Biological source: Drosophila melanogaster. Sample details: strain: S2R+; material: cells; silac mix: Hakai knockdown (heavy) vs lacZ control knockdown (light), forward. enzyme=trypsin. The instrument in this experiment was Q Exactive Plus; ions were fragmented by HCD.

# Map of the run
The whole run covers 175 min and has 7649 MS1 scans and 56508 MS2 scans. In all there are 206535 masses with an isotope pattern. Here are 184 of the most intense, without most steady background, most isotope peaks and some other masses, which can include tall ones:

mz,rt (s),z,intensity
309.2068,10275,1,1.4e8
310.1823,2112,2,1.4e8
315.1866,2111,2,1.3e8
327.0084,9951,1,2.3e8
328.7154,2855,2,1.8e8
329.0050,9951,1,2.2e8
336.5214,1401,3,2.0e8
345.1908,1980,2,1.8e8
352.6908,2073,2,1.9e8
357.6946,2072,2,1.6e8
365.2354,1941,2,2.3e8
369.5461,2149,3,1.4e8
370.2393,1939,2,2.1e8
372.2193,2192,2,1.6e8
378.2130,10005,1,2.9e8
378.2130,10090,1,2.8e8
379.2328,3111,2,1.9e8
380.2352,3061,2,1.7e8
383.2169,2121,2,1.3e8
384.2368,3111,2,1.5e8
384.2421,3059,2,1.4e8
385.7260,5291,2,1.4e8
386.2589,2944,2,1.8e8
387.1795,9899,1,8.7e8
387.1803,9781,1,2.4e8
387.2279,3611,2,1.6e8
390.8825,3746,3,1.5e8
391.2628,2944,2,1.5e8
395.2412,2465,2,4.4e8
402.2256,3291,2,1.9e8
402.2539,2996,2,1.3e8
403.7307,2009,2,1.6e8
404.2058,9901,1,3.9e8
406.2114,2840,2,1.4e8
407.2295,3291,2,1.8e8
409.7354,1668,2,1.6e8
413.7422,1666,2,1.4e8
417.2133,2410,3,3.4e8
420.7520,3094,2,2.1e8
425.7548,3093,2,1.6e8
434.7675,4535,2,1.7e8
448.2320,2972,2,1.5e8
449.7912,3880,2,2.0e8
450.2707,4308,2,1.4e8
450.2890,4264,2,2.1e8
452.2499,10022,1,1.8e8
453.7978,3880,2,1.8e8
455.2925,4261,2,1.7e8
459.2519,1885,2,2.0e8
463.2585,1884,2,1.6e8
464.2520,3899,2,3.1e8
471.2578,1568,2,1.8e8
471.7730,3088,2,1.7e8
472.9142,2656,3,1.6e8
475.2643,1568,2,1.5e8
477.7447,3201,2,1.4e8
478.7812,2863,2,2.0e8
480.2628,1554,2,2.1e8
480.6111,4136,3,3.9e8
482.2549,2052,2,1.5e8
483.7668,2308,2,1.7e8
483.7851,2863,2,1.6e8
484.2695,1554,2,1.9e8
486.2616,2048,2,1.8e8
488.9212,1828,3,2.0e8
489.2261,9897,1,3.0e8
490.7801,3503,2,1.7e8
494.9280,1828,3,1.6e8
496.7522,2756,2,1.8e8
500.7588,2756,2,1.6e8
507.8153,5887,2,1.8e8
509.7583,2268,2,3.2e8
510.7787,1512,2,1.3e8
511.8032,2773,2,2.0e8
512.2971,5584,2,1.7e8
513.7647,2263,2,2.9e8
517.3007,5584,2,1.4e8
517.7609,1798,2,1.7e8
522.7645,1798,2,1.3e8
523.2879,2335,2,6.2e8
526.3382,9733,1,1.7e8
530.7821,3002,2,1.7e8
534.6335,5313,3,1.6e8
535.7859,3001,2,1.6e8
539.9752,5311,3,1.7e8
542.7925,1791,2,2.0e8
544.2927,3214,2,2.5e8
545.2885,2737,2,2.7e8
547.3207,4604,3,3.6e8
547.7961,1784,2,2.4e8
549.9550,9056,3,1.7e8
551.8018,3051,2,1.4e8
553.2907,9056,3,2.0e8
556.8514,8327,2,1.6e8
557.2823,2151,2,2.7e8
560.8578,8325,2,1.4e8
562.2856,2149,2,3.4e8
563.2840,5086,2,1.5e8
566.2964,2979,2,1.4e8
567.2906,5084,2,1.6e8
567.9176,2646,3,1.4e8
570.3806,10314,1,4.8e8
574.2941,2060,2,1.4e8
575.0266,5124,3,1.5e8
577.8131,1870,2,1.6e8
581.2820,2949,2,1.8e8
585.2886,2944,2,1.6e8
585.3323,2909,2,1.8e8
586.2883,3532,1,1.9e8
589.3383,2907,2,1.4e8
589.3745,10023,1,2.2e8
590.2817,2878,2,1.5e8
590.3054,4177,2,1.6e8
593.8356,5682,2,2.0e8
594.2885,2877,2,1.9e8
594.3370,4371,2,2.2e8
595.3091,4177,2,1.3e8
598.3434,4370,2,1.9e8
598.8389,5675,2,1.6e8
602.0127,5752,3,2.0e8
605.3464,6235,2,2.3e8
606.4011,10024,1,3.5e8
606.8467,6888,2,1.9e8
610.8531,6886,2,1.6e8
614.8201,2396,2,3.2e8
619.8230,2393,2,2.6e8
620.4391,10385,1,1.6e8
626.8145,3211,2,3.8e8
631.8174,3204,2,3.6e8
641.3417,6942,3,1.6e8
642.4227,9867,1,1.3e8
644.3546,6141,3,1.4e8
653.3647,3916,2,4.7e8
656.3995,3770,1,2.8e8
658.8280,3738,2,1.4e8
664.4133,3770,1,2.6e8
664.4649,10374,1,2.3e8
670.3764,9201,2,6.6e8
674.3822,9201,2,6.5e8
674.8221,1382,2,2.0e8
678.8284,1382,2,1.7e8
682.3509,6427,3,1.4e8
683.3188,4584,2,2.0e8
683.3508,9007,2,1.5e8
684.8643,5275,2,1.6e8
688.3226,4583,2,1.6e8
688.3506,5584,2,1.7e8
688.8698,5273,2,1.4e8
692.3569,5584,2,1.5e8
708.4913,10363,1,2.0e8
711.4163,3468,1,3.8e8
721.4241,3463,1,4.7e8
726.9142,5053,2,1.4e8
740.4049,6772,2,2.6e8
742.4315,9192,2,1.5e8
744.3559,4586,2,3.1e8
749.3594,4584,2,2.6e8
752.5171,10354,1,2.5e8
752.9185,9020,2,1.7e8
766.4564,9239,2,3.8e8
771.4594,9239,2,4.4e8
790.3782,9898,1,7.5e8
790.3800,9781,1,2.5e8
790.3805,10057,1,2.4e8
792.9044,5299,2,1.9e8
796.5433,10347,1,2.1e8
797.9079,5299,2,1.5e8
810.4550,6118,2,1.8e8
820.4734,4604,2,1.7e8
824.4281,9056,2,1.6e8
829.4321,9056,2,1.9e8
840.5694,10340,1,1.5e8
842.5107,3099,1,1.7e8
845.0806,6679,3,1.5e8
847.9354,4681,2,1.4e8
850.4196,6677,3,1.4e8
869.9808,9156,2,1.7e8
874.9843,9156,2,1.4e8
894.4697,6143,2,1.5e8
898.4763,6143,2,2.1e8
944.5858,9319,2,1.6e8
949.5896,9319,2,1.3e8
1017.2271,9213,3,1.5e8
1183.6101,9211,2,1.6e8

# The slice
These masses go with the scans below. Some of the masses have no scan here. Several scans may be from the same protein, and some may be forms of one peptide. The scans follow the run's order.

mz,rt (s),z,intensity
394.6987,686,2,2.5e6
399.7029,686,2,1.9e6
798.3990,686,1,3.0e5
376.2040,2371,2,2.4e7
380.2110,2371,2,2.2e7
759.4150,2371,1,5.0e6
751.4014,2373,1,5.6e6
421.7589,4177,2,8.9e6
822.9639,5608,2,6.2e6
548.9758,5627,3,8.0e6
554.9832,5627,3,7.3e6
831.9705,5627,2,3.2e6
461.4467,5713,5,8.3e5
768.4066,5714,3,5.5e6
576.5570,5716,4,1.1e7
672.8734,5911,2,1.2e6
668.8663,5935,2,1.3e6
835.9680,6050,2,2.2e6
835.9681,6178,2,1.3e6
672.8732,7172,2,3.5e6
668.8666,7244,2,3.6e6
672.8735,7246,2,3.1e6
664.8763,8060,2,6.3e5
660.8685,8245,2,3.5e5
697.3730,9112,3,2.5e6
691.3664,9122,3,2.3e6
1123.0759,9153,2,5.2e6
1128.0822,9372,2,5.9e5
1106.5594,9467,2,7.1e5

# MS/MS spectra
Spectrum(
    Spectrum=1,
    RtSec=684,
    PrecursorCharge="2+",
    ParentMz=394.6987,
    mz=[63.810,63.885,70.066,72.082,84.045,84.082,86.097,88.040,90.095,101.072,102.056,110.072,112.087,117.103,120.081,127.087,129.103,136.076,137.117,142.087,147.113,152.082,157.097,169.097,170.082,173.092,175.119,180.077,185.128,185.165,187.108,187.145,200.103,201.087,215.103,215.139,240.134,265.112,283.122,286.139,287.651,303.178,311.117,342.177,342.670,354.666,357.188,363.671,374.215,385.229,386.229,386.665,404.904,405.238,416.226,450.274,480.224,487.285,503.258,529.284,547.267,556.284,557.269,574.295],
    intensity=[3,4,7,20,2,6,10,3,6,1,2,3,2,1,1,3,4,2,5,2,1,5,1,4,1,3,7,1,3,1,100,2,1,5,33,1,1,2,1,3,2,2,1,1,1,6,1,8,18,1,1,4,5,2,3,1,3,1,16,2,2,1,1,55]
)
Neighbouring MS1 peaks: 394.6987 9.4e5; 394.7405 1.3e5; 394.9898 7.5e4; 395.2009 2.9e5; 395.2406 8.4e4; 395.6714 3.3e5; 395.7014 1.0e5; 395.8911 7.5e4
Suggested sequence: DVAEAQR
ID confidence: 80%
Lower-ranked matches: none found
From: Programmed cell death protein 4 (Pdcd4, Q9VY91), if the peptide is right
Peak assignments:
* 72.082 = immonium V
* 84.045 = immonium E-H2O
* 88.040 = a1
* 101.072 = immonium Q
* 102.056 = immonium E
* 112.087 = immonium R-NH3
* 173.092 = int. AE-CO
* 175.119 = y1
* 187.108 = a2
* 200.103 = int. AQ
* 201.087 = int. AE
* 215.103 = b2
* 286.139 = b3
* 287.651 = y5++
* 303.178 = y2
* 357.188 = y3-NH3
* 374.215 = y3
* 503.258 = y4
* 556.284 = y5-H2O
* 557.269 = y5-NH3
* 574.295 = y5

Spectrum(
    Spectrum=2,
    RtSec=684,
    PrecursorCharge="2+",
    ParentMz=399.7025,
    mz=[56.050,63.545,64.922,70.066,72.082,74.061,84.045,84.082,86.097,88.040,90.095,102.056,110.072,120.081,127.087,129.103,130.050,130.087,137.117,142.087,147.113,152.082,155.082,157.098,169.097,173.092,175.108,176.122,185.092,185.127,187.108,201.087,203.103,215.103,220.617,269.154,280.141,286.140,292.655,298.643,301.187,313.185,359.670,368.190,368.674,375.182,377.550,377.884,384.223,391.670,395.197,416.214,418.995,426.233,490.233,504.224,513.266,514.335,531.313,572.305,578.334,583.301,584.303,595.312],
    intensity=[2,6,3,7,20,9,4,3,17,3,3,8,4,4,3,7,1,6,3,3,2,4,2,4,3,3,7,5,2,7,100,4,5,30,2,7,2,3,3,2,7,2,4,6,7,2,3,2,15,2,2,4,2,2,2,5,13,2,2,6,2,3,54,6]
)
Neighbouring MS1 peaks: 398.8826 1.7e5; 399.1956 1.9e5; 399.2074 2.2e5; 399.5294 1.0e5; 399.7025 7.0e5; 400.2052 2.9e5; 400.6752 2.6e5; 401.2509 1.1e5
Suggested sequence: DVAEAQR[Label:13C(6)15N(4)]
ID confidence: 95%
Lower-ranked matches: none found
From: Programmed cell death protein 4 (Pdcd4, Q9VY91)
Peak assignments:
* 72.082 = immonium V
* 84.045 = immonium E-H2O
* 88.040 = a1
* 102.056 = immonium E
* 173.092 = int. AE-CO
* 185.127 = y1
* 187.108 = a2
* 201.087 = int. AE
* 215.103 = b2
* 286.140 = b3
* 292.655 = y5++
* 313.185 = y2
* 384.223 = y3
* 513.266 = y4
* 584.303 = y5

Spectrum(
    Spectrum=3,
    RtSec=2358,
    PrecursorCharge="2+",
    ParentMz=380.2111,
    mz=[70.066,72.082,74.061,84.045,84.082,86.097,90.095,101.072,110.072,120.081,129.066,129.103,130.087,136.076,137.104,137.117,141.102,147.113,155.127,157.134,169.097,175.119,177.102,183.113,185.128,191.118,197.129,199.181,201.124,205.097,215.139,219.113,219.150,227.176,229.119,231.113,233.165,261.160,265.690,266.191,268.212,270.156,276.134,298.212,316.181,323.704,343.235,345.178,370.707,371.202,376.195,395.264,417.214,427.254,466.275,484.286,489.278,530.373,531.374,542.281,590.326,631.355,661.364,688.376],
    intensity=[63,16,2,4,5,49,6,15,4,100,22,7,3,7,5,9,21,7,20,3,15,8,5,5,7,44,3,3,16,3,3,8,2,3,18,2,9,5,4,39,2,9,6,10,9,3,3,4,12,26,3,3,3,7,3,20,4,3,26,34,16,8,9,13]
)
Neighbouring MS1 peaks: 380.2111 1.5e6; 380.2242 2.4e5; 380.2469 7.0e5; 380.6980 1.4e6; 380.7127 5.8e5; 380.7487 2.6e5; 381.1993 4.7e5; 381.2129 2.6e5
Suggested sequence: AGFLTDK[Label:13C(6)15N(2)]
ID confidence: 99%
Lower-ranked matches: none found
From: Programmed cell death protein 4 (Pdcd4, Q9VY91)
Peak assignments:
* 74.061 = immonium T
* 86.097 = immonium L/I
* 101.072 = a2
* 120.081 = immonium F
* 129.066 = b2
* 137.117 = y1-H2O
* 155.127 = y1
* 270.156 = y2
* 276.134 = b3
* 316.181 = y5++
* 371.202 = y3
* 466.275 = y4-H2O
* 484.286 = y4
* 631.355 = y5
* 688.376 = y6

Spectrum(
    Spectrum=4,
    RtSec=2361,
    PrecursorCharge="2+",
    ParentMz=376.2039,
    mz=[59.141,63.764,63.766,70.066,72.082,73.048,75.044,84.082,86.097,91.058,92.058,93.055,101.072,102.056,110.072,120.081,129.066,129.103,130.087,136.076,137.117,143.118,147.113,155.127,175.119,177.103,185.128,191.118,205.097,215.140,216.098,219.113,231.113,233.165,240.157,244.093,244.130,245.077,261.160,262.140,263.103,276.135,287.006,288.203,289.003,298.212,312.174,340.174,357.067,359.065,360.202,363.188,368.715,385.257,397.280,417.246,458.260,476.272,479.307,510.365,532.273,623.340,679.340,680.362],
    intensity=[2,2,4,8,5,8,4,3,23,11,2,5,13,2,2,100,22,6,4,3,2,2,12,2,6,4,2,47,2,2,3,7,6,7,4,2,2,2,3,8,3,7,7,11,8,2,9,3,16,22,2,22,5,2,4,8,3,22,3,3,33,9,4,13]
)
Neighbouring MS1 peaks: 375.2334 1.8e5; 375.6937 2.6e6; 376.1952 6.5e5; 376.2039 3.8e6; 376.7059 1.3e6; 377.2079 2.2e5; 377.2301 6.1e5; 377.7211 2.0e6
Compared with scan 3, this peptide measures about 8.01 Da lighter. Shared peaks include that scan's b2 and b3. Moved by the same mass: scan 3's y1 to 147.113, y2 to 262.140, y3 to 363.188, y4 to 476.272, y5 to 623.340.
Suggested sequence: AGFLTDK
ID confidence: 99%
Lower-ranked matches: none found
From: Programmed cell death protein 4 (Pdcd4, Q9VY91)
Peak assignments:
* 84.082 = immonium K-NH3
* 86.097 = immonium L/I
* 101.072 = a2
* 120.081 = immonium F
* 129.066 = b2
* 129.103 = y1-H2O
* 130.087 = y1-NH3
* 147.113 = y1
* 177.103 = int. GF-CO
* 205.097 = int. GF
* 215.140 = int. LT
* 233.165 = int. FL-CO
* 244.130 = y2-H2O
* 261.160 = int. FL
* 262.140 = y2
* 276.135 = b3
* 312.174 = y5++
* 363.188 = y3
* 458.260 = y4-H2O
* 476.272 = y4
* 623.340 = y5
* 680.362 = y6

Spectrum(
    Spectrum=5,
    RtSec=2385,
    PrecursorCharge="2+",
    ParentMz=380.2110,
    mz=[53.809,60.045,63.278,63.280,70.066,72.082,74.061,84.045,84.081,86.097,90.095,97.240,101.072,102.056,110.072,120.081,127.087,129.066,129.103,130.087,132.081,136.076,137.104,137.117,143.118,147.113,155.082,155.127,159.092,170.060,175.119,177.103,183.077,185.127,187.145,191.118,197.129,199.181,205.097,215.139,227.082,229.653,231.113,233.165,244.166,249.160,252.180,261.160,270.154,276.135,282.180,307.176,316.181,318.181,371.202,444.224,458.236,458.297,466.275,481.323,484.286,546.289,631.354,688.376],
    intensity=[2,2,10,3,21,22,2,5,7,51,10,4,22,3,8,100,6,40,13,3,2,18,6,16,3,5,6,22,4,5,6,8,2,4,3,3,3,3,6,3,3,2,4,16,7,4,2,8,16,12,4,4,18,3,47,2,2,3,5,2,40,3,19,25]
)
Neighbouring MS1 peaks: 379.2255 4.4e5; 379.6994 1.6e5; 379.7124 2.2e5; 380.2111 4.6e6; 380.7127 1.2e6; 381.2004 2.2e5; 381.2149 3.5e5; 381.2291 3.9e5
The same precursor as scan 3 and at about the same time. Shared peaks include that scan's b3, y1, y2, y3, y4, y5, y5++ and y6.
Suggested sequence: AGFLTDK[Label:13C(6)15N(2)]
ID confidence: 99%
Lower-ranked matches: none found
From: Programmed cell death protein 4 (Pdcd4, Q9VY91)
Peak assignments:
* 74.061 = immonium T
* 86.097 = immonium L/I
* 101.072 = a2
* 120.081 = immonium F
* 129.066 = b2
* 137.117 = y1-H2O
* 155.127 = y1
* 177.103 = int. GF-CO
* 187.145 = int. LT-CO
* 197.129 = int. LT-H2O
* 205.097 = int. GF
* 215.139 = int. LT
* 233.165 = int. FL-CO
* 261.160 = int. FL
* 270.154 = y2
* 276.135 = b3
* 307.176 = y5-H2O++
* 316.181 = y5++
* 318.181 = int. GFL
* 371.202 = y3
* 466.275 = y4-H2O
* 484.286 = y4
* 631.354 = y5
* 688.376 = y6

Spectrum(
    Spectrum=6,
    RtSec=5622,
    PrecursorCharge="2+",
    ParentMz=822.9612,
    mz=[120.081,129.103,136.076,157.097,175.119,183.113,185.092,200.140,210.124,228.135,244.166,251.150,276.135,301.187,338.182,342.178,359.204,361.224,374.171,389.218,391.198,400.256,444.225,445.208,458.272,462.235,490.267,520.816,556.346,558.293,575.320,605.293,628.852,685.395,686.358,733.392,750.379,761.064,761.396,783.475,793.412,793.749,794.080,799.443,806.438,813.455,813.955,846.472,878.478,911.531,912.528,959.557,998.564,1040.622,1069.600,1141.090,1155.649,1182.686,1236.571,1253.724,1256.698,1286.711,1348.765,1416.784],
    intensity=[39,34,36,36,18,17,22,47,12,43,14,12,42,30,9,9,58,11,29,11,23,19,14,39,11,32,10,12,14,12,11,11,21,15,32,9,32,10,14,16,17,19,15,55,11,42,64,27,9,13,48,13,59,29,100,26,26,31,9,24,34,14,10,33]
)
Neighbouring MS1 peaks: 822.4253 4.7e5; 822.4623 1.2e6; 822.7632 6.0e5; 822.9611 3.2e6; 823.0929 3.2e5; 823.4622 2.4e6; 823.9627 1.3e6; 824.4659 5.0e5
Relative to scan 4, the neutral mass is about 893.51 Da heavier. Recurring here: that scan's b3. Shifted by that mass: scan 4's y1 to 1040.622 (y9 here), y2 to 1155.649 (y10 here), y3 to 1256.698 (y11 here).
Suggested sequence: AGFLTDKIINNVPSR
ID confidence: 99%
Lower-ranked matches: none found
From: Programmed cell death protein 4 (Pdcd4, Q9VY91)
Peak assignments:
* 120.081 = immonium F
* 175.119 = y1
* 276.135 = b3
* 342.178 = y3-NH3
* 359.204 = y3
* 361.224 = a4
* 389.218 = b4
* 458.272 = y4
* 490.267 = b5
* 520.816 = y9++
* 605.293 = b6
* 628.852 = y11++
* 685.395 = y12++
* 686.358 = y6
* 733.392 = b7
* 799.443 = y7
* 813.955 = precursor-H2O++
* 846.472 = b8
* 912.528 = y8
* 959.557 = b9
* 1040.622 = y9
* 1155.649 = y10
* 1256.698 = y11
* 1286.711 = b12
Apparently also in the isolation window: QVYAIASQNLGVVGPK (2+), giving b2 228.135, y2 244.166, y3 301.187, b3 391.198, y4 400.256, b4 462.235, y6 556.346, b5 575.320, y8 783.475, y9 911.531, y10 998.564, y11 1069.600, y12 1182.686, y13 1253.724, y14 1416.784

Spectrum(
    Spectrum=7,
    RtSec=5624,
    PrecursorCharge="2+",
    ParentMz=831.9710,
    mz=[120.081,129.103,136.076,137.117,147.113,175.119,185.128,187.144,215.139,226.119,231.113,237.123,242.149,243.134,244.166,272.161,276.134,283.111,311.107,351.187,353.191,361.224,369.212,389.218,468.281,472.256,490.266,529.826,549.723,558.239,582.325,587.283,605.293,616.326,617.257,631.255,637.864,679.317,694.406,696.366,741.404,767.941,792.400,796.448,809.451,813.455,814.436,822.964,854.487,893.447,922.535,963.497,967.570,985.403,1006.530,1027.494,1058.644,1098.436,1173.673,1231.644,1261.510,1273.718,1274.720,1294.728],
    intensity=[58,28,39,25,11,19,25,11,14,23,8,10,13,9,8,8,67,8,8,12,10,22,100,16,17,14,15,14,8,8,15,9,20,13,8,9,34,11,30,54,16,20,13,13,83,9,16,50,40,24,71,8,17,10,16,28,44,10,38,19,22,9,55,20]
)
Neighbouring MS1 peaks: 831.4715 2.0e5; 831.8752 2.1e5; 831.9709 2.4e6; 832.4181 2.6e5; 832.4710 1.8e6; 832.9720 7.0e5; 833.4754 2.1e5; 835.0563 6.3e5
Against scan 6, the neutral mass is about 18.02 Da heavier. The peaks in common include that scan's b3, b4, b5 and b6. Shifted by that mass, divided by the ion's charge: that scan's y9 to 1058.644, y9++ to 529.826, y10 to 1173.673, y11 to 1274.720, y11++ to 637.864.
Suggested sequence: AGFLTDK[Label:13C(6)15N(2)]IINNVPSR[Label:13C(6)15N(4)]
ID confidence: 99%
Lower-ranked matches: none found
From: Programmed cell death protein 4 (Pdcd4, Q9VY91)
Peak assignments:
* 120.081 = immonium F
* 185.128 = y1
* 187.144 = int. LT-CO
* 215.139 = int. LT
* 272.161 = y2
* 276.134 = b3
* 353.191 = int. TDK[Label:13C(6)15N(2)]
* 361.224 = a4
* 369.212 = y3
* 389.218 = b4
* 468.281 = y4
* 472.256 = b5-H2O
* 490.266 = b5
* 529.826 = y9++
* 582.325 = y5
* 587.283 = b6-H2O
* 605.293 = b6
* 637.864 = y11++
* 694.406 = y12++
* 696.366 = y6
* 741.404 = b7
* 767.941 = y13++
* 796.448 = y14++
* 809.451 = y7
* 822.964 = precursor-H2O++
* 854.487 = b8
* 922.535 = y8
* 967.570 = b9
* 1058.644 = y9
* 1173.673 = y10
* 1274.720 = y11
* 1294.728 = b12

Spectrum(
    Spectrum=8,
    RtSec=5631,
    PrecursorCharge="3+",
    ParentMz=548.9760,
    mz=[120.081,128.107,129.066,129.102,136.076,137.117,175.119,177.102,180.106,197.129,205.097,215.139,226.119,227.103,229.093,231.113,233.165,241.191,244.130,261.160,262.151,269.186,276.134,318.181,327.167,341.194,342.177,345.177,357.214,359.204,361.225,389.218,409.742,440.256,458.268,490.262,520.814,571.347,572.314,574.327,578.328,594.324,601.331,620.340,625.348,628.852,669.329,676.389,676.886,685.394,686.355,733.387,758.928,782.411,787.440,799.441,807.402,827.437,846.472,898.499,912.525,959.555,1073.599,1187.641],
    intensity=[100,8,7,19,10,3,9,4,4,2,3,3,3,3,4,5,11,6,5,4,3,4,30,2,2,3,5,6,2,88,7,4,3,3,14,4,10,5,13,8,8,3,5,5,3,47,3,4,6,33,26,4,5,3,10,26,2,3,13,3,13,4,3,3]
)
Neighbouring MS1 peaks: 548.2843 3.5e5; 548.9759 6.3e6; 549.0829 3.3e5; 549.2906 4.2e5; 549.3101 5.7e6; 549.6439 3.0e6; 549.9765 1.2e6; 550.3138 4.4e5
Same neutral mass as scan 6, at another charge and at about the same time. Recurring here: scan 6's y3, y4, y6, y7, y8, y9++, y11++ and y12++.
Suggested sequence: AGFLTDKIINNVPSR
ID confidence: 99%
Lower-ranked matches: none found
From: Programmed cell death protein 4 (Pdcd4, Q9VY91)
Peak assignments:
* 120.081 = immonium F
* 129.066 = b2
* 175.119 = y1
* 177.102 = int. GF-CO
* 180.106 = y3++
* 197.129 = int. VP
* 205.097 = int. GF
* 215.139 = int. LT
* 229.093 = int. NN
* 233.165 = int. FL-CO
* 244.130 = int. DK
* 261.160 = int. FL
* 262.151 = y2
* 276.134 = b3
* 318.181 = int. GFL
* 327.167 = int. TDK-H2O
* 341.194 = y3-H2O
* 342.177 = y3-NH3
* 345.177 = int. TDK
* 357.214 = int. DKI
* 359.204 = y3
* 361.225 = a4
* 389.218 = b4
* 458.268 = y4
* 490.262 = b5
* 520.814 = y9++
* 572.314 = y5
* 578.328 = y10++
* 594.324 = b11++
* 620.340 = y11-NH3++
* 628.852 = y11++
* 669.329 = y6-NH3
* 676.389 = y12-H2O++
* 676.886 = y12-NH3++
* 685.394 = y12++
* 686.355 = y6
* 733.387 = b7
* 758.928 = y13++
* 782.411 = y7-NH3
* 787.440 = y14++
* 799.441 = y7
* 846.472 = b8
* 912.525 = y8
* 959.555 = b9
* 1073.599 = b10
* 1187.641 = b11

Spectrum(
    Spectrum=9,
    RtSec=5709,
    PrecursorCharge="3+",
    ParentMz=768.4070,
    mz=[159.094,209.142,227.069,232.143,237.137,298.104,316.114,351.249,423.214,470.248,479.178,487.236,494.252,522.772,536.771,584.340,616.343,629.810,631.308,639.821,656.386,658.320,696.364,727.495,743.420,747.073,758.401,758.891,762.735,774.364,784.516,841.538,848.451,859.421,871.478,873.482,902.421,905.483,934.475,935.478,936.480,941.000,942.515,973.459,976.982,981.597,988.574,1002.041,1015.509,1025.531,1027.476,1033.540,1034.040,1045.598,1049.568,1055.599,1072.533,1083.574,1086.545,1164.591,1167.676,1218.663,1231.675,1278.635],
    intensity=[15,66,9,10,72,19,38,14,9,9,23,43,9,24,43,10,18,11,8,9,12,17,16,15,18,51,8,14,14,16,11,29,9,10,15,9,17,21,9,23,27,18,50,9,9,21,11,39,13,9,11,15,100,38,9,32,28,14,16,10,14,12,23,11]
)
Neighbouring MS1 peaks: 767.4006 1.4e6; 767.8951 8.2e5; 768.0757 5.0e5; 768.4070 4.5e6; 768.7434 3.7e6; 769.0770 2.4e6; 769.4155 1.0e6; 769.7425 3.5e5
Suggested sequence: HVWAHLDNVWGM[Oxidation]GGPLR[Label:13C(6)15N(4)]PVK[Label:13C(6)15N(2)]
ID confidence: 99%
Lower-ranked matches: none found
From: Programmed cell death protein 4 (Pdcd4, Q9VY91)
Peak assignments:
* 159.094 = immonium W
* 209.142 = a2
* 237.137 = b2
* 351.249 = y3
* 423.214 = b3
* 487.236 = b8++
* 494.252 = b4
* 536.771 = b9++
* 584.340 = y11-CH4SO++
* 616.343 = y11++
* 629.810 = b10++
* 631.308 = b5
* 658.320 = b11++
* 727.495 = y6
* 747.073 = precursor-CH4SO+++
* 762.735 = precursor-NH3+++
* 784.516 = y7
* 841.538 = y8
* 859.421 = b7
* 873.482 = y16-CH4SO++
* 905.483 = y16++
* 941.000 = y17++
* 973.459 = b8
* 976.982 = b17++
* 981.597 = y10-CH4SO
* 988.574 = y9
* 1002.041 = y18-CH4SO++
* 1025.531 = y18-NH3++
* 1034.040 = y18++
* 1045.598 = y10
* 1072.533 = b9
* 1083.574 = y19++
* 1167.676 = y11-CH4SO
* 1231.675 = y11

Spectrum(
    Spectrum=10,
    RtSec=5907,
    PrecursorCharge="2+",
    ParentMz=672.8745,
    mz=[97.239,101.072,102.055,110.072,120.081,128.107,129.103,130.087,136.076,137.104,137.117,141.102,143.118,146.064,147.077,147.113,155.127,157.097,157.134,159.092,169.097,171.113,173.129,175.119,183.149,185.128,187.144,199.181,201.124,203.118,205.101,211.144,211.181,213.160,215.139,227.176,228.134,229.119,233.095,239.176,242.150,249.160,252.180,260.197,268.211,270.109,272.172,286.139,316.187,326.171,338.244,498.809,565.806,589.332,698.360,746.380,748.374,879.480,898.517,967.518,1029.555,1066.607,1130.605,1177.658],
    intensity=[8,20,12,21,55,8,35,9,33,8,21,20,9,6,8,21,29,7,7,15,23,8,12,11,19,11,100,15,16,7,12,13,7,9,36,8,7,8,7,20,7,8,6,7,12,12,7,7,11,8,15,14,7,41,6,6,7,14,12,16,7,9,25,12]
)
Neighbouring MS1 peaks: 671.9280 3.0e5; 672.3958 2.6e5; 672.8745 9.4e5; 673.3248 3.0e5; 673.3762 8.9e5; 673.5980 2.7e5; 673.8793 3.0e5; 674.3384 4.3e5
Suggested sequence: TITMQM[Oxidation]ELLLK[Label:13C(6)15N(2)]
ID confidence: 90%
Lower-ranked matches: TITM[Oxidation]QMELLLK[Label:13C(6)15N(2)] [5%]
Localization is not certain.
From: Programmed cell death protein 4 (Pdcd4, Q9VY91)
Peak assignments for the first candidate:
* 101.072 = immonium Q
* 102.055 = immonium E
* 137.117 = y1-H2O
* 155.127 = y1
* 187.144 = a2
* 215.139 = b2
* 268.211 = y2
* 316.187 = b3
* 565.806 = y9++
* 898.517 = y7
* 1029.555 = y8
* 1066.607 = y9-CH4SO
* 1130.605 = y9

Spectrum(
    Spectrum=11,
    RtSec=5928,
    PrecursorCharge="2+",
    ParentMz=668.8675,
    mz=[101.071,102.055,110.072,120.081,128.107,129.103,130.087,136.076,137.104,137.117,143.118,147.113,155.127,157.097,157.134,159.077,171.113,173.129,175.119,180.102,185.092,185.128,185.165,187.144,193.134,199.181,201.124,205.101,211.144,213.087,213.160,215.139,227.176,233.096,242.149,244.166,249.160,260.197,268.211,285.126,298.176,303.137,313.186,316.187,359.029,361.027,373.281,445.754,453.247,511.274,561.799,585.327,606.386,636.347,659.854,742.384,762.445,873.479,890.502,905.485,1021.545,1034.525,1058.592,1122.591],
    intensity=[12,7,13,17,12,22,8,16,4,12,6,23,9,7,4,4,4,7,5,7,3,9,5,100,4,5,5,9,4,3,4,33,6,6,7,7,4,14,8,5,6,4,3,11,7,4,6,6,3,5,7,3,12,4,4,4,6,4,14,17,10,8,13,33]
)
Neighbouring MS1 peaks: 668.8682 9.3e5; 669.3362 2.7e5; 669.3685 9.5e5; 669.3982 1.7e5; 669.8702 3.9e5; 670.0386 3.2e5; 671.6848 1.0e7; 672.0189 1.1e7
Relative to scan 10, this peptide measures about 8.01 Da lighter. The peaks in common include scan 10's b2 and b3. Moved by the same mass: that scan's y1 to 147.113, y2 to 260.197, y7 to 890.502, y8 to 1021.545, y9 to 1122.591.
Suggested sequence: TITMQM[Oxidation]ELLLK
ID confidence: 99%
Lower-ranked matches: none found
From: Programmed cell death protein 4 (Pdcd4, Q9VY91)
Peak assignments:
* 101.071 = immonium Q
* 102.055 = immonium E
* 129.103 = y1-H2O
* 130.087 = y1-NH3
* 147.113 = y1
* 187.144 = a2
* 199.181 = int. LL-CO
* 205.101 = int. TM-CO
* 215.139 = b2
* 227.176 = int. LL
* 233.096 = int. TM
* 260.197 = y2
* 298.176 = b3-H2O
* 316.187 = b3
* 373.281 = y3
* 445.754 = y7++
* 511.274 = y8++
* 561.799 = y9++
* 659.854 = precursor-H2O++
* 762.445 = y6
* 873.479 = y7-NH3
* 890.502 = y7
* 1021.545 = y8
* 1058.592 = y9-CH4SO
* 1122.591 = y9

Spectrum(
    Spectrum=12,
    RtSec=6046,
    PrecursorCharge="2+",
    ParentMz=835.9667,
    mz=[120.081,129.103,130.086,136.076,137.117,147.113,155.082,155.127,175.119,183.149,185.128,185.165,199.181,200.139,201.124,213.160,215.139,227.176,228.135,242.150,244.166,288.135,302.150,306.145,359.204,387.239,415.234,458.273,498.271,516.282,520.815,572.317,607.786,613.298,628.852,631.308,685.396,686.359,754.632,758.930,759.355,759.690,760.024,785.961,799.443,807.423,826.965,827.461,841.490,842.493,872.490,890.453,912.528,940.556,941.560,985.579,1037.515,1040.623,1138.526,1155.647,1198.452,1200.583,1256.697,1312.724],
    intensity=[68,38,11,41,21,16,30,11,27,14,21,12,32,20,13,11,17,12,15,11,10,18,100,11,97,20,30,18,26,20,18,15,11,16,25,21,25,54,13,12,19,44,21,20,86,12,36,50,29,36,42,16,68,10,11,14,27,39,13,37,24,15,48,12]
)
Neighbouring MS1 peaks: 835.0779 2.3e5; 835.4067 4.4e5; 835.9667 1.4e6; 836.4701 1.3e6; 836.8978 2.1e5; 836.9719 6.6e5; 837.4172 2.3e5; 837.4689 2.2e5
Against scan 6, this peptide measures about 26.01 Da heavier. The peaks in common include that scan's y7, y8, y9, y9++, y10, y11, y11++ and y12++. Shifted by that mass: scan 6's b3 to 302.150, b4 to 415.234, b5 to 516.282, b6 to 631.308, b8 to 872.490.
Suggested sequence: [Delta:H(2)C(2)]-AGFLTDKIINNVPSR
ID confidence: 85%
Lower-ranked matches: none found
From: Programmed cell death protein 4 (Pdcd4, Q9VY91)
Peak assignments:
* 120.081 = immonium F
* 155.082 = b2
* 175.119 = y1
* 199.181 = int. II-CO
* 200.139 = int. IN-CO
* 215.139 = int. LT
* 227.176 = int. II
* 228.135 = int. IN
* 302.150 = b3
* 359.204 = y3
* 387.239 = a4
* 415.234 = b4
* 458.273 = y4
* 498.271 = b5-H2O
* 516.282 = b5
* 520.815 = y9++
* 572.317 = y5
* 613.298 = b6-H2O
* 628.852 = y11++
* 631.308 = b6
* 685.396 = y12++
* 686.359 = y6
* 758.930 = y13++
* 799.443 = y7
* 826.965 = precursor-H2O++
* 827.461 = precursor-H2O++ M+1
* 872.490 = b8
* 912.528 = y8
* 985.579 = b9
* 1040.623 = y9
* 1155.647 = y10
* 1256.697 = y11
* 1312.724 = b12

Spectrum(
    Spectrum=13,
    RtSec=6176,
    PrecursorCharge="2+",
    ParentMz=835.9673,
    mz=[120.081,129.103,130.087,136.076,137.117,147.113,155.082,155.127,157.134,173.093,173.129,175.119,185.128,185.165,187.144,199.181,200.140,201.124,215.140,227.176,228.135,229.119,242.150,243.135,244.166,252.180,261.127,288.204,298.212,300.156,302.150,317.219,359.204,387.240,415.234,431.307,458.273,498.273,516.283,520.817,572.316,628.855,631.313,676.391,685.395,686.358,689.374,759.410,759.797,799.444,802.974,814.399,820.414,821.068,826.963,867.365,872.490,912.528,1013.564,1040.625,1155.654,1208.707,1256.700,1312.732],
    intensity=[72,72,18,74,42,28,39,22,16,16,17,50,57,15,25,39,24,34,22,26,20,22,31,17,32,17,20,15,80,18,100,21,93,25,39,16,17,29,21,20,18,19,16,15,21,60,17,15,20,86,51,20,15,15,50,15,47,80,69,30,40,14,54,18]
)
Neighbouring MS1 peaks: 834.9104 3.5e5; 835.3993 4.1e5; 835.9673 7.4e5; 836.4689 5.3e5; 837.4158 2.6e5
Same precursor as scan 12, but 2 min later. Shared peaks include that scan's y7, y8, y9, y9++, y10, y11, y11++ and y12++.
Suggested sequence: [Delta:H(2)C(2)]-AGFLTDKIINNVPSR
ID confidence: 90%
Lower-ranked matches: none found
From: Programmed cell death protein 4 (Pdcd4, Q9VY91)
Peak assignments:
* 120.081 = immonium F
* 155.082 = b2
* 175.119 = y1
* 187.144 = int. LT-CO
* 199.181 = int. II-CO
* 200.140 = int. IN-CO
* 215.140 = int. LT
* 227.176 = int. II
* 228.135 = int. IN
* 302.150 = b3
* 359.204 = y3
* 387.240 = a4
* 415.234 = b4
* 458.273 = y4
* 498.273 = b5-H2O
* 516.283 = b5
* 520.817 = y9++
* 572.316 = y5
* 628.855 = y11++
* 631.313 = b6
* 676.391 = y12-H2O++
* 685.395 = y12++
* 686.358 = y6
* 759.410 = b7
* 799.444 = y7
* 826.963 = precursor-H2O++
* 872.490 = b8
* 912.528 = y8
* 1040.625 = y9
* 1155.654 = y10
* 1256.700 = y11
* 1312.732 = b12

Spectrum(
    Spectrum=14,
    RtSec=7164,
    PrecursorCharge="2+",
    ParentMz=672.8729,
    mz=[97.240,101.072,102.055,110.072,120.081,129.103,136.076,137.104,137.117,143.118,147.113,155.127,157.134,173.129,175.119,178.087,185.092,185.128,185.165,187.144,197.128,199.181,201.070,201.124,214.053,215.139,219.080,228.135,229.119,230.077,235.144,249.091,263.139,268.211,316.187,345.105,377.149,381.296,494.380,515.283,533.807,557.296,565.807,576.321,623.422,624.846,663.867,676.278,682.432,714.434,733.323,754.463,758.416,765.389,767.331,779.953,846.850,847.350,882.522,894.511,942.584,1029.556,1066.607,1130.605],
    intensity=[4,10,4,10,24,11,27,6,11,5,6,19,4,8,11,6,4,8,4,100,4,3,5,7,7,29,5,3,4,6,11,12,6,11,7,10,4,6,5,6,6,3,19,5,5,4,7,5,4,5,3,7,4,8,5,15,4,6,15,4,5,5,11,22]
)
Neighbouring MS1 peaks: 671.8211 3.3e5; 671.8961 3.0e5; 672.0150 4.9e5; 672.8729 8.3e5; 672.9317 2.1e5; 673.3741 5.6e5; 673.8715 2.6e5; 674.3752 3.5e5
The same precursor as scan 10, but 21 min later. A modification may sit on another residue here, which would move the fragments between the two sites. Shared peaks include scan 10's b2, b3, y1, y2, y8, y9 and y9++.
Suggested sequence: TITM[Oxidation]QMELLLK[Label:13C(6)15N(2)]
ID confidence: 99%
Lower-ranked matches: none found
From: Programmed cell death protein 4 (Pdcd4, Q9VY91)
Peak assignments:
* 101.072 = immonium Q
* 102.055 = immonium E
* 137.117 = y1-H2O
* 155.127 = y1
* 187.144 = a2
* 197.128 = b2-H2O
* 215.139 = b2
* 249.091 = int. TM[Oxidation]
* 268.211 = y2
* 316.187 = b3
* 377.149 = int. TM[Oxidation]Q
* 381.296 = y3
* 494.380 = y4
* 515.283 = y8++
* 533.807 = y9-CH4SO++
* 557.296 = y9-NH3++
* 565.807 = y9++
* 623.422 = y5
* 663.867 = precursor-H2O++
* 754.463 = y6
* 882.522 = y7
* 1029.556 = y8
* 1066.607 = y9-CH4SO
* 1130.605 = y9

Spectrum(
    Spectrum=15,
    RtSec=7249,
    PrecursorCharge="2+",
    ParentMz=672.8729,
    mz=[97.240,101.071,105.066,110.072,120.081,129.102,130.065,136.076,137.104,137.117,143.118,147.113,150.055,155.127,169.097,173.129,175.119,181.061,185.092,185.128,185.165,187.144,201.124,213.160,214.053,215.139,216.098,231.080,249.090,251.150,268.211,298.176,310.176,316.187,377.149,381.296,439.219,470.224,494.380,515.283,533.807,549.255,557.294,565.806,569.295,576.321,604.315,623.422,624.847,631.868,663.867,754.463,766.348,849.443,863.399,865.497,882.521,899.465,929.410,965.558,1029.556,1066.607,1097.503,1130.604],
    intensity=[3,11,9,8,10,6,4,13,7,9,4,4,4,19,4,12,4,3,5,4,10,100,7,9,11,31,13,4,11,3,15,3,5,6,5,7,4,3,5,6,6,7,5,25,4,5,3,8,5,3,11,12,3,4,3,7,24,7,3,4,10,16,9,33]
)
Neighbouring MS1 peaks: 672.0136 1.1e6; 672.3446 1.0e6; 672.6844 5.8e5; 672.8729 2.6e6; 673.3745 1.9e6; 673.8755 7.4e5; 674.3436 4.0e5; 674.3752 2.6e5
The same precursor as scan 14. The peaks in common include that scan's y4, y5, y6, y7, y8, y8++, y9 and y9++.
Suggested sequence: TITM[Oxidation]QMELLLK[Label:13C(6)15N(2)]
ID confidence: 99%
Lower-ranked matches: none found
From: Programmed cell death protein 4 (Pdcd4, Q9VY91)
Peak assignments:
* 101.071 = immonium Q
* 137.117 = y1-H2O
* 155.127 = y1
* 187.144 = a2
* 215.139 = b2
* 231.080 = int. TM[Oxidation]-H2O
* 249.090 = int. TM[Oxidation]
* 268.211 = y2
* 298.176 = b3-H2O
* 316.187 = b3
* 377.149 = int. TM[Oxidation]Q
* 381.296 = y3
* 494.380 = y4
* 515.283 = y8++
* 533.807 = y9-CH4SO++
* 557.294 = y9-NH3++
* 565.806 = y9++
* 623.422 = y5
* 663.867 = precursor-H2O++
* 754.463 = y6
* 865.497 = y7-NH3
* 882.521 = y7
* 965.558 = y8-CH4SO
* 1029.556 = y8
* 1066.607 = y9-CH4SO
* 1130.604 = y9

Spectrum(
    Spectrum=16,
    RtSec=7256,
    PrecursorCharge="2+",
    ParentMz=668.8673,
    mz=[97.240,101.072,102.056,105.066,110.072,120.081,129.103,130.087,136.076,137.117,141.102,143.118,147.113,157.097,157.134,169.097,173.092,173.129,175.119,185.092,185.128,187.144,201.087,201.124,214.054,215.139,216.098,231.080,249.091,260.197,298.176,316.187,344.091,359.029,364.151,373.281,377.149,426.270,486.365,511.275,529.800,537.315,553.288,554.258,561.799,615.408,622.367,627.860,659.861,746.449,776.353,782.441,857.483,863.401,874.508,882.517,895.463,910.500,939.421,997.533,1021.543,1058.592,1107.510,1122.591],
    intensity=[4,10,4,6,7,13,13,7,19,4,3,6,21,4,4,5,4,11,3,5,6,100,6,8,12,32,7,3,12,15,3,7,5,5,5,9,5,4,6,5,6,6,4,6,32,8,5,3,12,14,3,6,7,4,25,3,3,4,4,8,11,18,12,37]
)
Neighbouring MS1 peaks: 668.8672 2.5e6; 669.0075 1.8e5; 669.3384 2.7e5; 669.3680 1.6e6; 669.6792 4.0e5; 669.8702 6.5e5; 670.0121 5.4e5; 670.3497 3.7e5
Same precursor as scan 11, but 22 min later. A modification may sit on another residue here, which would move the fragments between the two sites. The peaks in common include that scan's b3, y1, y2, y3, y8, y8++, y9 and y9++.
Suggested sequence: TITM[Oxidation]QMELLLK
ID confidence: 99%
Lower-ranked matches: none found
From: Programmed cell death protein 4 (Pdcd4, Q9VY91)
Peak assignments:
* 101.072 = immonium Q
* 102.056 = immonium E
* 129.103 = y1-H2O
* 130.087 = y1-NH3
* 147.113 = y1
* 187.144 = a2
* 215.139 = b2
* 231.080 = int. TM[Oxidation]-H2O
* 249.091 = int. TM[Oxidation]
* 260.197 = y2
* 298.176 = b3-H2O
* 316.187 = b3
* 373.281 = y3
* 377.149 = int. TM[Oxidation]Q
* 486.365 = y4
* 511.275 = y8++
* 529.800 = y9-CH4SO++
* 553.288 = y9-NH3++
* 561.799 = y9++
* 615.408 = y5
* 659.861 = precursor-H2O++
* 746.449 = y6
* 857.483 = y7-NH3
* 874.508 = y7
* 1021.543 = y8
* 1058.592 = y9-CH4SO
* 1122.591 = y9

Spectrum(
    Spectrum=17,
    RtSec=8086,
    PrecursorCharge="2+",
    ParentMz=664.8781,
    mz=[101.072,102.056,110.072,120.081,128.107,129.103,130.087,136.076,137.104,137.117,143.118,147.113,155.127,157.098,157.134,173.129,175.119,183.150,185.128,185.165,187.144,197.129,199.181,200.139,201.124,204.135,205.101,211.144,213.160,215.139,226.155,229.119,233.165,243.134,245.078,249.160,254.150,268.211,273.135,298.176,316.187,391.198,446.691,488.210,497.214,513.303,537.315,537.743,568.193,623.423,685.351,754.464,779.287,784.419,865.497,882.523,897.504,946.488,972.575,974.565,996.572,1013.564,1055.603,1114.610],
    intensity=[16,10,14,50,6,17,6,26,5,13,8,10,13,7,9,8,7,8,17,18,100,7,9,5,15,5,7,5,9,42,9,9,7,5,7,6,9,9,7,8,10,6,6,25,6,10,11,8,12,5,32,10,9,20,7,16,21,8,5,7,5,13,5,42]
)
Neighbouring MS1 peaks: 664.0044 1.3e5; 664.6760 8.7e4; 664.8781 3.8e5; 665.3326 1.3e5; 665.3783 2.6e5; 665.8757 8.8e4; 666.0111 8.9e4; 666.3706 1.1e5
Compared with scan 14, the neutral mass is about 15.99 Da lighter. Shared peaks include that scan's b2, b3, y1, y2, y5, y6 and y7. Moved by the same mass: scan 14's y8 to 1013.564, y9 to 1114.610.
Suggested sequence: TITMQMELLLK[Label:13C(6)15N(2)]
ID confidence: 99%
Lower-ranked matches: none found
From: Programmed cell death protein 4 (Pdcd4, Q9VY91)
Peak assignments:
* 101.072 = immonium Q
* 102.056 = immonium E
* 137.117 = y1-H2O
* 155.127 = y1
* 187.144 = a2
* 197.129 = b2-H2O
* 215.139 = b2
* 268.211 = y2
* 298.176 = b3-H2O
* 316.187 = b3
* 623.423 = y5
* 754.464 = y6
* 865.497 = y7-NH3
* 882.523 = y7
* 1013.564 = y8
* 1114.610 = y9

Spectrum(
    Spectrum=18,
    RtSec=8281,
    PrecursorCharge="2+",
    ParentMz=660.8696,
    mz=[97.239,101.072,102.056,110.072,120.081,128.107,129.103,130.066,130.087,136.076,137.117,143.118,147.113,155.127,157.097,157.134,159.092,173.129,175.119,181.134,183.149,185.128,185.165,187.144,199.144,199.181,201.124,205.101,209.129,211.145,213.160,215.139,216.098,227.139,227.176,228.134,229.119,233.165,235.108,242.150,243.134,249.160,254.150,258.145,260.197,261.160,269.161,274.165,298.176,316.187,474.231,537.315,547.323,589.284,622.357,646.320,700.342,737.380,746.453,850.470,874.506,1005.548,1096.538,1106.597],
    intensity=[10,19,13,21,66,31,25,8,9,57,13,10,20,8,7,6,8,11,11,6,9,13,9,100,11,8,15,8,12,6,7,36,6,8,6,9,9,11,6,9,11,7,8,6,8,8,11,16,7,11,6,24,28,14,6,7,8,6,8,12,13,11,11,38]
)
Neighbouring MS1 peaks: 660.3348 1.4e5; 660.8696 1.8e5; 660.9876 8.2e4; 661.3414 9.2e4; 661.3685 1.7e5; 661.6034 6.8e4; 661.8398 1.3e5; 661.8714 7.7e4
Compared with scan 17, this peptide measures about 8.02 Da lighter. Recurring here: that scan's b2 and b3. Moved by the same mass: that scan's y1 to 147.113, y2 to 260.197, y6 to 746.453, y7 to 874.506, y8 to 1005.548.
Suggested sequence: TITMQMELLLK
ID confidence: 99%
Lower-ranked matches: none found
From: Programmed cell death protein 4 (Pdcd4, Q9VY91)
Peak assignments:
* 101.072 = immonium Q
* 102.056 = immonium E
* 129.103 = y1-H2O
* 130.087 = y1-NH3
* 147.113 = y1
* 187.144 = a2
* 215.139 = b2
* 260.197 = y2
* 298.176 = b3-H2O
* 316.187 = b3
* 746.453 = y6
* 874.506 = y7
* 1005.548 = y8
* 1106.597 = y9

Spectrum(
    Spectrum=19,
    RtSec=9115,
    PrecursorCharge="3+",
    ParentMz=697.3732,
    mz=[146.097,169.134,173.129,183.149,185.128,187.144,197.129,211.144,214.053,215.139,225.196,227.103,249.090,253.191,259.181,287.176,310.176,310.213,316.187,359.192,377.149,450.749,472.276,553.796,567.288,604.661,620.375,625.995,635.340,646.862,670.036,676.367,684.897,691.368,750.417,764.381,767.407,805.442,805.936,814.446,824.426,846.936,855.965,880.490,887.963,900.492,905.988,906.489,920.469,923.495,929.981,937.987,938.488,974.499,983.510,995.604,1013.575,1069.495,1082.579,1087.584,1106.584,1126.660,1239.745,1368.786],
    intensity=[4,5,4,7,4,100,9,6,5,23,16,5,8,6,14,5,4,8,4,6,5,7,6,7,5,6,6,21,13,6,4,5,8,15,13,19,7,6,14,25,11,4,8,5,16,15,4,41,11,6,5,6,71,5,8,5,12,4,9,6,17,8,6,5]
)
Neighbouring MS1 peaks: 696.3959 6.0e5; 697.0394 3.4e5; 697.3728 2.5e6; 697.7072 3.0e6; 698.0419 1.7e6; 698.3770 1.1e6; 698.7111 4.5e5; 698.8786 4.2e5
Compared with scan 10, the neutral mass is about 745.36 Da heavier. Shared peaks include scan 10's b2 and b3. Moved by the same mass, divided by the ion's charge: scan 10's y1 to 900.492 (y7 here), y2 to 1013.575 (y8 here), y9++ to 938.488 (y15++ here).
Suggested sequence: TITM[Oxidation]QMELLLK[Label:13C(6)15N(2)]EYLSSR[Label:13C(6)15N(4)]
ID confidence: 99%
Lower-ranked matches: none found
From: Programmed cell death protein 4 (Pdcd4, Q9VY91)
Peak assignments:
* 185.128 = y1
* 187.144 = a2
* 197.129 = b2-H2O
* 215.139 = b2
* 249.090 = int. TM[Oxidation]
* 316.187 = b3
* 359.192 = y3
* 377.149 = int. TM[Oxidation]Q
* 450.749 = y7++
* 472.276 = y4
* 620.375 = y10++
* 625.995 = y15+++
* 635.340 = y5
* 684.897 = y11++
* 691.368 = precursor-H2O+++
* 750.417 = y12++
* 764.381 = y6
* 805.442 = y13-H2O++
* 805.936 = y13-NH3++
* 814.446 = y13++
* 855.965 = y14-CH4SO++
* 887.963 = y14++
* 900.492 = y7
* 906.489 = y15-CH4SO++
* 929.981 = y15-NH3++
* 938.488 = y15++
* 1013.575 = y8
* 1126.660 = y9
* 1239.745 = y10
* 1368.786 = y11

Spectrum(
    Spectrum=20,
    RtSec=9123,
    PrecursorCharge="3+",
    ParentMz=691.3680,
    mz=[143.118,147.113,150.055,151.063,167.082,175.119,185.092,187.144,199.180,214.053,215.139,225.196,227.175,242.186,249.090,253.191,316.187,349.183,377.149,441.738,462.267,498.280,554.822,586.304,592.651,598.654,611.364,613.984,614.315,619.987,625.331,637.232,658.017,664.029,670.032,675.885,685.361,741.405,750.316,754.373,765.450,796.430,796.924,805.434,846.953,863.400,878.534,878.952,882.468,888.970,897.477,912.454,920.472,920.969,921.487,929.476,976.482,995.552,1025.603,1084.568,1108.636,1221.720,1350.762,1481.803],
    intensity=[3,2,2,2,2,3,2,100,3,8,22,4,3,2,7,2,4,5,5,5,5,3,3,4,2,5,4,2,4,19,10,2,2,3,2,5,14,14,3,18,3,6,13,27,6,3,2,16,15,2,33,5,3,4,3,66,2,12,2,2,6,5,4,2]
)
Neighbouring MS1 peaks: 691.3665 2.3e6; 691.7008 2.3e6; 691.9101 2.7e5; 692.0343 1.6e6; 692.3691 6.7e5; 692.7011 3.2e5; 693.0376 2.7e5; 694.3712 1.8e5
Compared with scan 11, the neutral mass is about 735.36 Da heavier. The peaks in common include that scan's b2 and b3. Shifted by that mass, divided by the ion's charge: that scan's y1 to 882.468 (y7 here), y2 to 995.552 (y8 here), y3 to 1108.636 (y9 here), y8++ to 878.952 (y14++ here), y9++ to 929.476 (y15++ here).
Suggested sequence: TITM[Oxidation]QMELLLKEYLSSR
ID confidence: 99%
Lower-ranked matches: none found
From: Programmed cell death protein 4 (Pdcd4, Q9VY91)
Peak assignments:
* 175.119 = y1
* 187.144 = a2
* 199.180 = int. LL-CO
* 215.139 = b2
* 227.175 = int. LL
* 242.186 = int. LK
* 249.090 = int. TM[Oxidation]
* 316.187 = b3
* 349.183 = y3
* 377.149 = int. TM[Oxidation]Q
* 441.738 = y7++
* 462.267 = y4
* 498.280 = y8++
* 554.822 = y9++
* 586.304 = y14+++
* 611.364 = y10++
* 619.987 = y15+++
* 625.331 = y5
* 670.032 = precursor-CH4SO+++
* 675.885 = y11++
* 685.361 = precursor-H2O+++
* 741.405 = y12++
* 754.373 = y6
* 796.430 = y13-H2O++
* 796.924 = y13-NH3++
* 805.434 = y13++
* 846.953 = y14-CH4SO++
* 878.952 = y14++
* 882.468 = y7
* 897.477 = y15-CH4SO++
* 920.472 = y15-H2O++
* 920.969 = y15-NH3++
* 929.476 = y15++
* 995.552 = y8
* 1108.636 = y9
* 1221.720 = y10
* 1350.762 = y11
* 1481.803 = y12

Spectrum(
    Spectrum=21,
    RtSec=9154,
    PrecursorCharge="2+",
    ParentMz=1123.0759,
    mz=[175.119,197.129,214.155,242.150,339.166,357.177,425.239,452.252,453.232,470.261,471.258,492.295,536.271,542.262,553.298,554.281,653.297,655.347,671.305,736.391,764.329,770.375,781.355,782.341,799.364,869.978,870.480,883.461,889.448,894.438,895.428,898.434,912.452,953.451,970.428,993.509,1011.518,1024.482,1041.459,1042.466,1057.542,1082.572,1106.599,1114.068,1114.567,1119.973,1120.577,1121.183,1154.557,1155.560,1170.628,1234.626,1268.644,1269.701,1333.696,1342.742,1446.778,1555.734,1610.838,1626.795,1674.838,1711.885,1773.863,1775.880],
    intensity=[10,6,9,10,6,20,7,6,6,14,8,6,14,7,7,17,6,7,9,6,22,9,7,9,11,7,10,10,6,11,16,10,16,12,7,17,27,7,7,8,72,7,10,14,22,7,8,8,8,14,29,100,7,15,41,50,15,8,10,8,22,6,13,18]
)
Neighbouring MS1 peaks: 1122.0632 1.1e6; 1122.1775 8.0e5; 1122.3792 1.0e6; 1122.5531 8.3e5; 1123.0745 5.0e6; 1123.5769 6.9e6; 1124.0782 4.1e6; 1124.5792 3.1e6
Suggested sequence: QLDLTC[Nethylmaleimide]LVLPAGM[Oxidation]EQGFLR
ID confidence: 99%
Lower-ranked matches: none found
From: Programmed cell death protein 4 (Pdcd4, Q9VY91)
Peak assignments:
* 175.119 = y1
* 214.155 = a2
* 242.150 = b2
* 339.166 = b3-H2O
* 357.177 = b3
* 452.252 = b4-H2O
* 453.232 = b4-NH3
* 470.261 = b4
* 492.295 = y4
* 542.262 = int. TC[Nethylmaleimide]LV
* 553.298 = b5-H2O
* 554.281 = b5-NH3
* 781.355 = b6-H2O
* 782.341 = b6-NH3
* 799.364 = b6
* 889.448 = y8-CH4SO
* 894.438 = b7-H2O
* 895.428 = b7-NH3
* 912.452 = b7
* 953.451 = y8
* 993.509 = b8-H2O
* 1011.518 = b8
* 1024.482 = y9
* 1057.542 = y10-CH4SO
* 1106.599 = b9-H2O
* 1114.068 = precursor-H2O++
* 1114.567 = precursor-NH3++
* 1170.628 = y11-CH4SO
* 1234.626 = y11
* 1269.701 = y12-CH4SO
* 1333.696 = y12
* 1446.778 = y13
* 1610.838 = y14-CH4SO
* 1674.838 = y14
* 1711.885 = y15-CH4SO
* 1775.880 = y15

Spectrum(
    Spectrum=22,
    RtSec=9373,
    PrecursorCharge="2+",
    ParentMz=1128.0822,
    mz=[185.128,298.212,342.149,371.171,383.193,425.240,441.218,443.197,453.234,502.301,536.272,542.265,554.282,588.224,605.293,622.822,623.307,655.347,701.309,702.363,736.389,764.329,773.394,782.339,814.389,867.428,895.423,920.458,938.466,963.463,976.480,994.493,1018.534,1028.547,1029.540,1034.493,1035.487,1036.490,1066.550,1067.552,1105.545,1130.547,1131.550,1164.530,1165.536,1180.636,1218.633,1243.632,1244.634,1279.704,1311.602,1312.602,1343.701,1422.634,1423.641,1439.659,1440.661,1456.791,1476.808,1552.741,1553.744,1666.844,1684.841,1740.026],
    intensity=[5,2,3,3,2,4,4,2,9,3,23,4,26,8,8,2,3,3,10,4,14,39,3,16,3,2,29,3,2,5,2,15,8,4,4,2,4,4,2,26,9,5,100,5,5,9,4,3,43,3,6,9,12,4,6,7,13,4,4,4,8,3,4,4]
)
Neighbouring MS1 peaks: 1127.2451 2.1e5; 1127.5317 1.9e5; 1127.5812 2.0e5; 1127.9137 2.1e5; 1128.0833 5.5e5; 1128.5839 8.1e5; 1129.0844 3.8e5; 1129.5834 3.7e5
Against scan 21, the neutral mass is about 10.01 Da heavier. Moved by the same mass: that scan's y1 to 185.128, y4 to 502.301, y8 to 963.463, y9 to 1034.493, y11 to 1244.634.
Suggested sequence: QLDLTC[Nethylmaleimide]LVLPAGM[Oxidation]EQGFLR[Label:13C(6)15N(4)]
ID confidence: 99%
Lower-ranked matches: none found
From: Programmed cell death protein 4 (Pdcd4, Q9VY91)
Peak assignments:
* 185.128 = y1
* 298.212 = y2
* 342.149 = int. C[Nethylmaleimide]L
* 441.218 = int. C[Nethylmaleimide]LV
* 443.197 = int. LTC[Nethylmaleimide]
* 453.234 = b4-NH3
* 502.301 = y4
* 542.265 = int. TC[Nethylmaleimide]LV
* 554.282 = b5-NH3
* 622.822 = y11++
* 782.339 = b6-NH3
* 895.423 = b7-NH3
* 963.463 = y8
* 994.493 = b8-NH3
* 1034.493 = y9
* 1067.552 = y10-CH4SO
* 1131.550 = y10
* 1180.636 = y11-CH4SO
* 1244.634 = y11
* 1279.704 = y12-CH4SO
* 1343.701 = y12
* 1456.791 = y13
* 1666.844 = y14-H2O
* 1684.841 = y14

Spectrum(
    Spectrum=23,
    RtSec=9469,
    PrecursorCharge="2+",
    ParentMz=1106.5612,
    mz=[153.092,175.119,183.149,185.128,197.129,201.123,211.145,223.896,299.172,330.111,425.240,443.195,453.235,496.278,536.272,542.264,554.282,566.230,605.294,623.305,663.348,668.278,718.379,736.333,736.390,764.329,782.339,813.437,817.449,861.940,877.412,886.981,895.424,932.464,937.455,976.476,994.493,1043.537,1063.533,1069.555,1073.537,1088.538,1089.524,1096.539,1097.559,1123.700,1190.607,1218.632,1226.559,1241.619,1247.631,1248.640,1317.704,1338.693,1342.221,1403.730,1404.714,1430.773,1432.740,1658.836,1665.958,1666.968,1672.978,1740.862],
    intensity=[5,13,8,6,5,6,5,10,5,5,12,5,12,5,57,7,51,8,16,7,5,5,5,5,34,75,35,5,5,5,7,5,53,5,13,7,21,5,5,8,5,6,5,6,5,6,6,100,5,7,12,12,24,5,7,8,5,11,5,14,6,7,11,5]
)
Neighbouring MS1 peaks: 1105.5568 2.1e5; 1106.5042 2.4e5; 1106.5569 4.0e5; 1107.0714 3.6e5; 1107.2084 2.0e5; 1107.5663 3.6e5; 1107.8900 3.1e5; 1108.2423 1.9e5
Suggested sequence: [Gln->pyro-Glu]-QLDLTC[Nethylmaleimide]LVLPAGMEQGFLR
ID confidence: 90%
Lower-ranked matches: none found
From: Programmed cell death protein 4 (Pdcd4, Q9VY91)
Peak assignments:
* 175.119 = y1
* 183.149 = int. LP-CO
* 197.129 = a2
* 211.145 = int. LP
* 330.111 = int. TC[Nethylmaleimide]
* 425.240 = a4
* 443.195 = int. LTC[Nethylmaleimide]
* 453.235 = b4
* 536.272 = b5-H2O
* 542.264 = int. TC[Nethylmaleimide]LV
* 554.282 = b5
* 764.329 = b6-H2O
* 782.339 = b6
* 877.412 = b7-H2O
* 895.424 = b7
* 937.455 = y8
* 976.476 = b8-H2O
* 994.493 = b8
* 1097.559 = precursor-H2O++
* 1218.632 = y11
* 1317.704 = y12
* 1430.773 = y13
* 1658.836 = y14

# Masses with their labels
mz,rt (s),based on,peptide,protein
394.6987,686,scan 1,DVAEAQR (uncertain),"Pdcd4, if the peptide is right"
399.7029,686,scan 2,DVAEAQR[Label:13C(6)15N(4)],Pdcd4
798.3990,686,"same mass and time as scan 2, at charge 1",DVAEAQR[Label:13C(6)15N(4)],Pdcd4
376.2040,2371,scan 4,AGFLTDK,Pdcd4
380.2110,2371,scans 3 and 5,AGFLTDK[Label:13C(6)15N(2)],Pdcd4
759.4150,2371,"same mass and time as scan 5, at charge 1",AGFLTDK[Label:13C(6)15N(2)],Pdcd4
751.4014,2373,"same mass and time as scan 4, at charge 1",AGFLTDK,Pdcd4
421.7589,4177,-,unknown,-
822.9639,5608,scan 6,AGFLTDKIINNVPSR,Pdcd4
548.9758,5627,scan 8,AGFLTDKIINNVPSR,Pdcd4
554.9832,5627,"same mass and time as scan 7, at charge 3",AGFLTDK[Label:13C(6)15N(2)]IINNVPSR[Label:13C(6)15N(4)],Pdcd4
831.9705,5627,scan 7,AGFLTDK[Label:13C(6)15N(2)]IINNVPSR[Label:13C(6)15N(4)],Pdcd4
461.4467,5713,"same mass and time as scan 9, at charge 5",HVWAHLDNVWGM[Oxidation]GGPLR[Label:13C(6)15N(4)]PVK[Label:13C(6)15N(2)],Pdcd4
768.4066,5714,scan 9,HVWAHLDNVWGM[Oxidation]GGPLR[Label:13C(6)15N(4)]PVK[Label:13C(6)15N(2)],Pdcd4
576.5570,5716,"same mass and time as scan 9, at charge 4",HVWAHLDNVWGM[Oxidation]GGPLR[Label:13C(6)15N(4)]PVK[Label:13C(6)15N(2)],Pdcd4
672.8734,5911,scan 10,TITMQM[Oxidation]ELLLK[Label:13C(6)15N(2)] (site uncertain),Pdcd4
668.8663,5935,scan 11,TITMQM[Oxidation]ELLLK,Pdcd4
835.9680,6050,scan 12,[Delta:H(2)C(2)]-AGFLTDKIINNVPSR,Pdcd4
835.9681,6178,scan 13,[Delta:H(2)C(2)]-AGFLTDKIINNVPSR,Pdcd4
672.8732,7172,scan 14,TITM[Oxidation]QMELLLK[Label:13C(6)15N(2)],Pdcd4
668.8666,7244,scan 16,TITM[Oxidation]QMELLLK,Pdcd4
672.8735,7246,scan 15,TITM[Oxidation]QMELLLK[Label:13C(6)15N(2)],Pdcd4
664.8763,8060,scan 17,TITMQMELLLK[Label:13C(6)15N(2)],Pdcd4
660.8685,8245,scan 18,TITMQMELLLK,Pdcd4
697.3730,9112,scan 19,TITM[Oxidation]QMELLLK[Label:13C(6)15N(2)]EYLSSR[Label:13C(6)15N(4)],Pdcd4
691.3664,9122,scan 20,TITM[Oxidation]QMELLLKEYLSSR,Pdcd4
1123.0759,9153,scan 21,QLDLTC[Nethylmaleimide]LVLPAGM[Oxidation]EQGFLR,Pdcd4
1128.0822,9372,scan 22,QLDLTC[Nethylmaleimide]LVLPAGM[Oxidation]EQGFLR[Label:13C(6)15N(4)],Pdcd4
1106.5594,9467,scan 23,[Gln->pyro-Glu]-QLDLTC[Nethylmaleimide]LVLPAGMEQGFLR,Pdcd4

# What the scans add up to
- Scans 2, 3, 4, 5, 6, 7, 8, 9, 10, 11, 12, 13, 14, 15, 16, 17, 18, 19, 20, 21, 22 and 23: 7 peptides of Programmed cell death protein 4 (Pdcd4, Q9VY91). These scans cover residues 342-385, 425-443 and 472-486 of its 509 residues. Scan 1 may belong here too.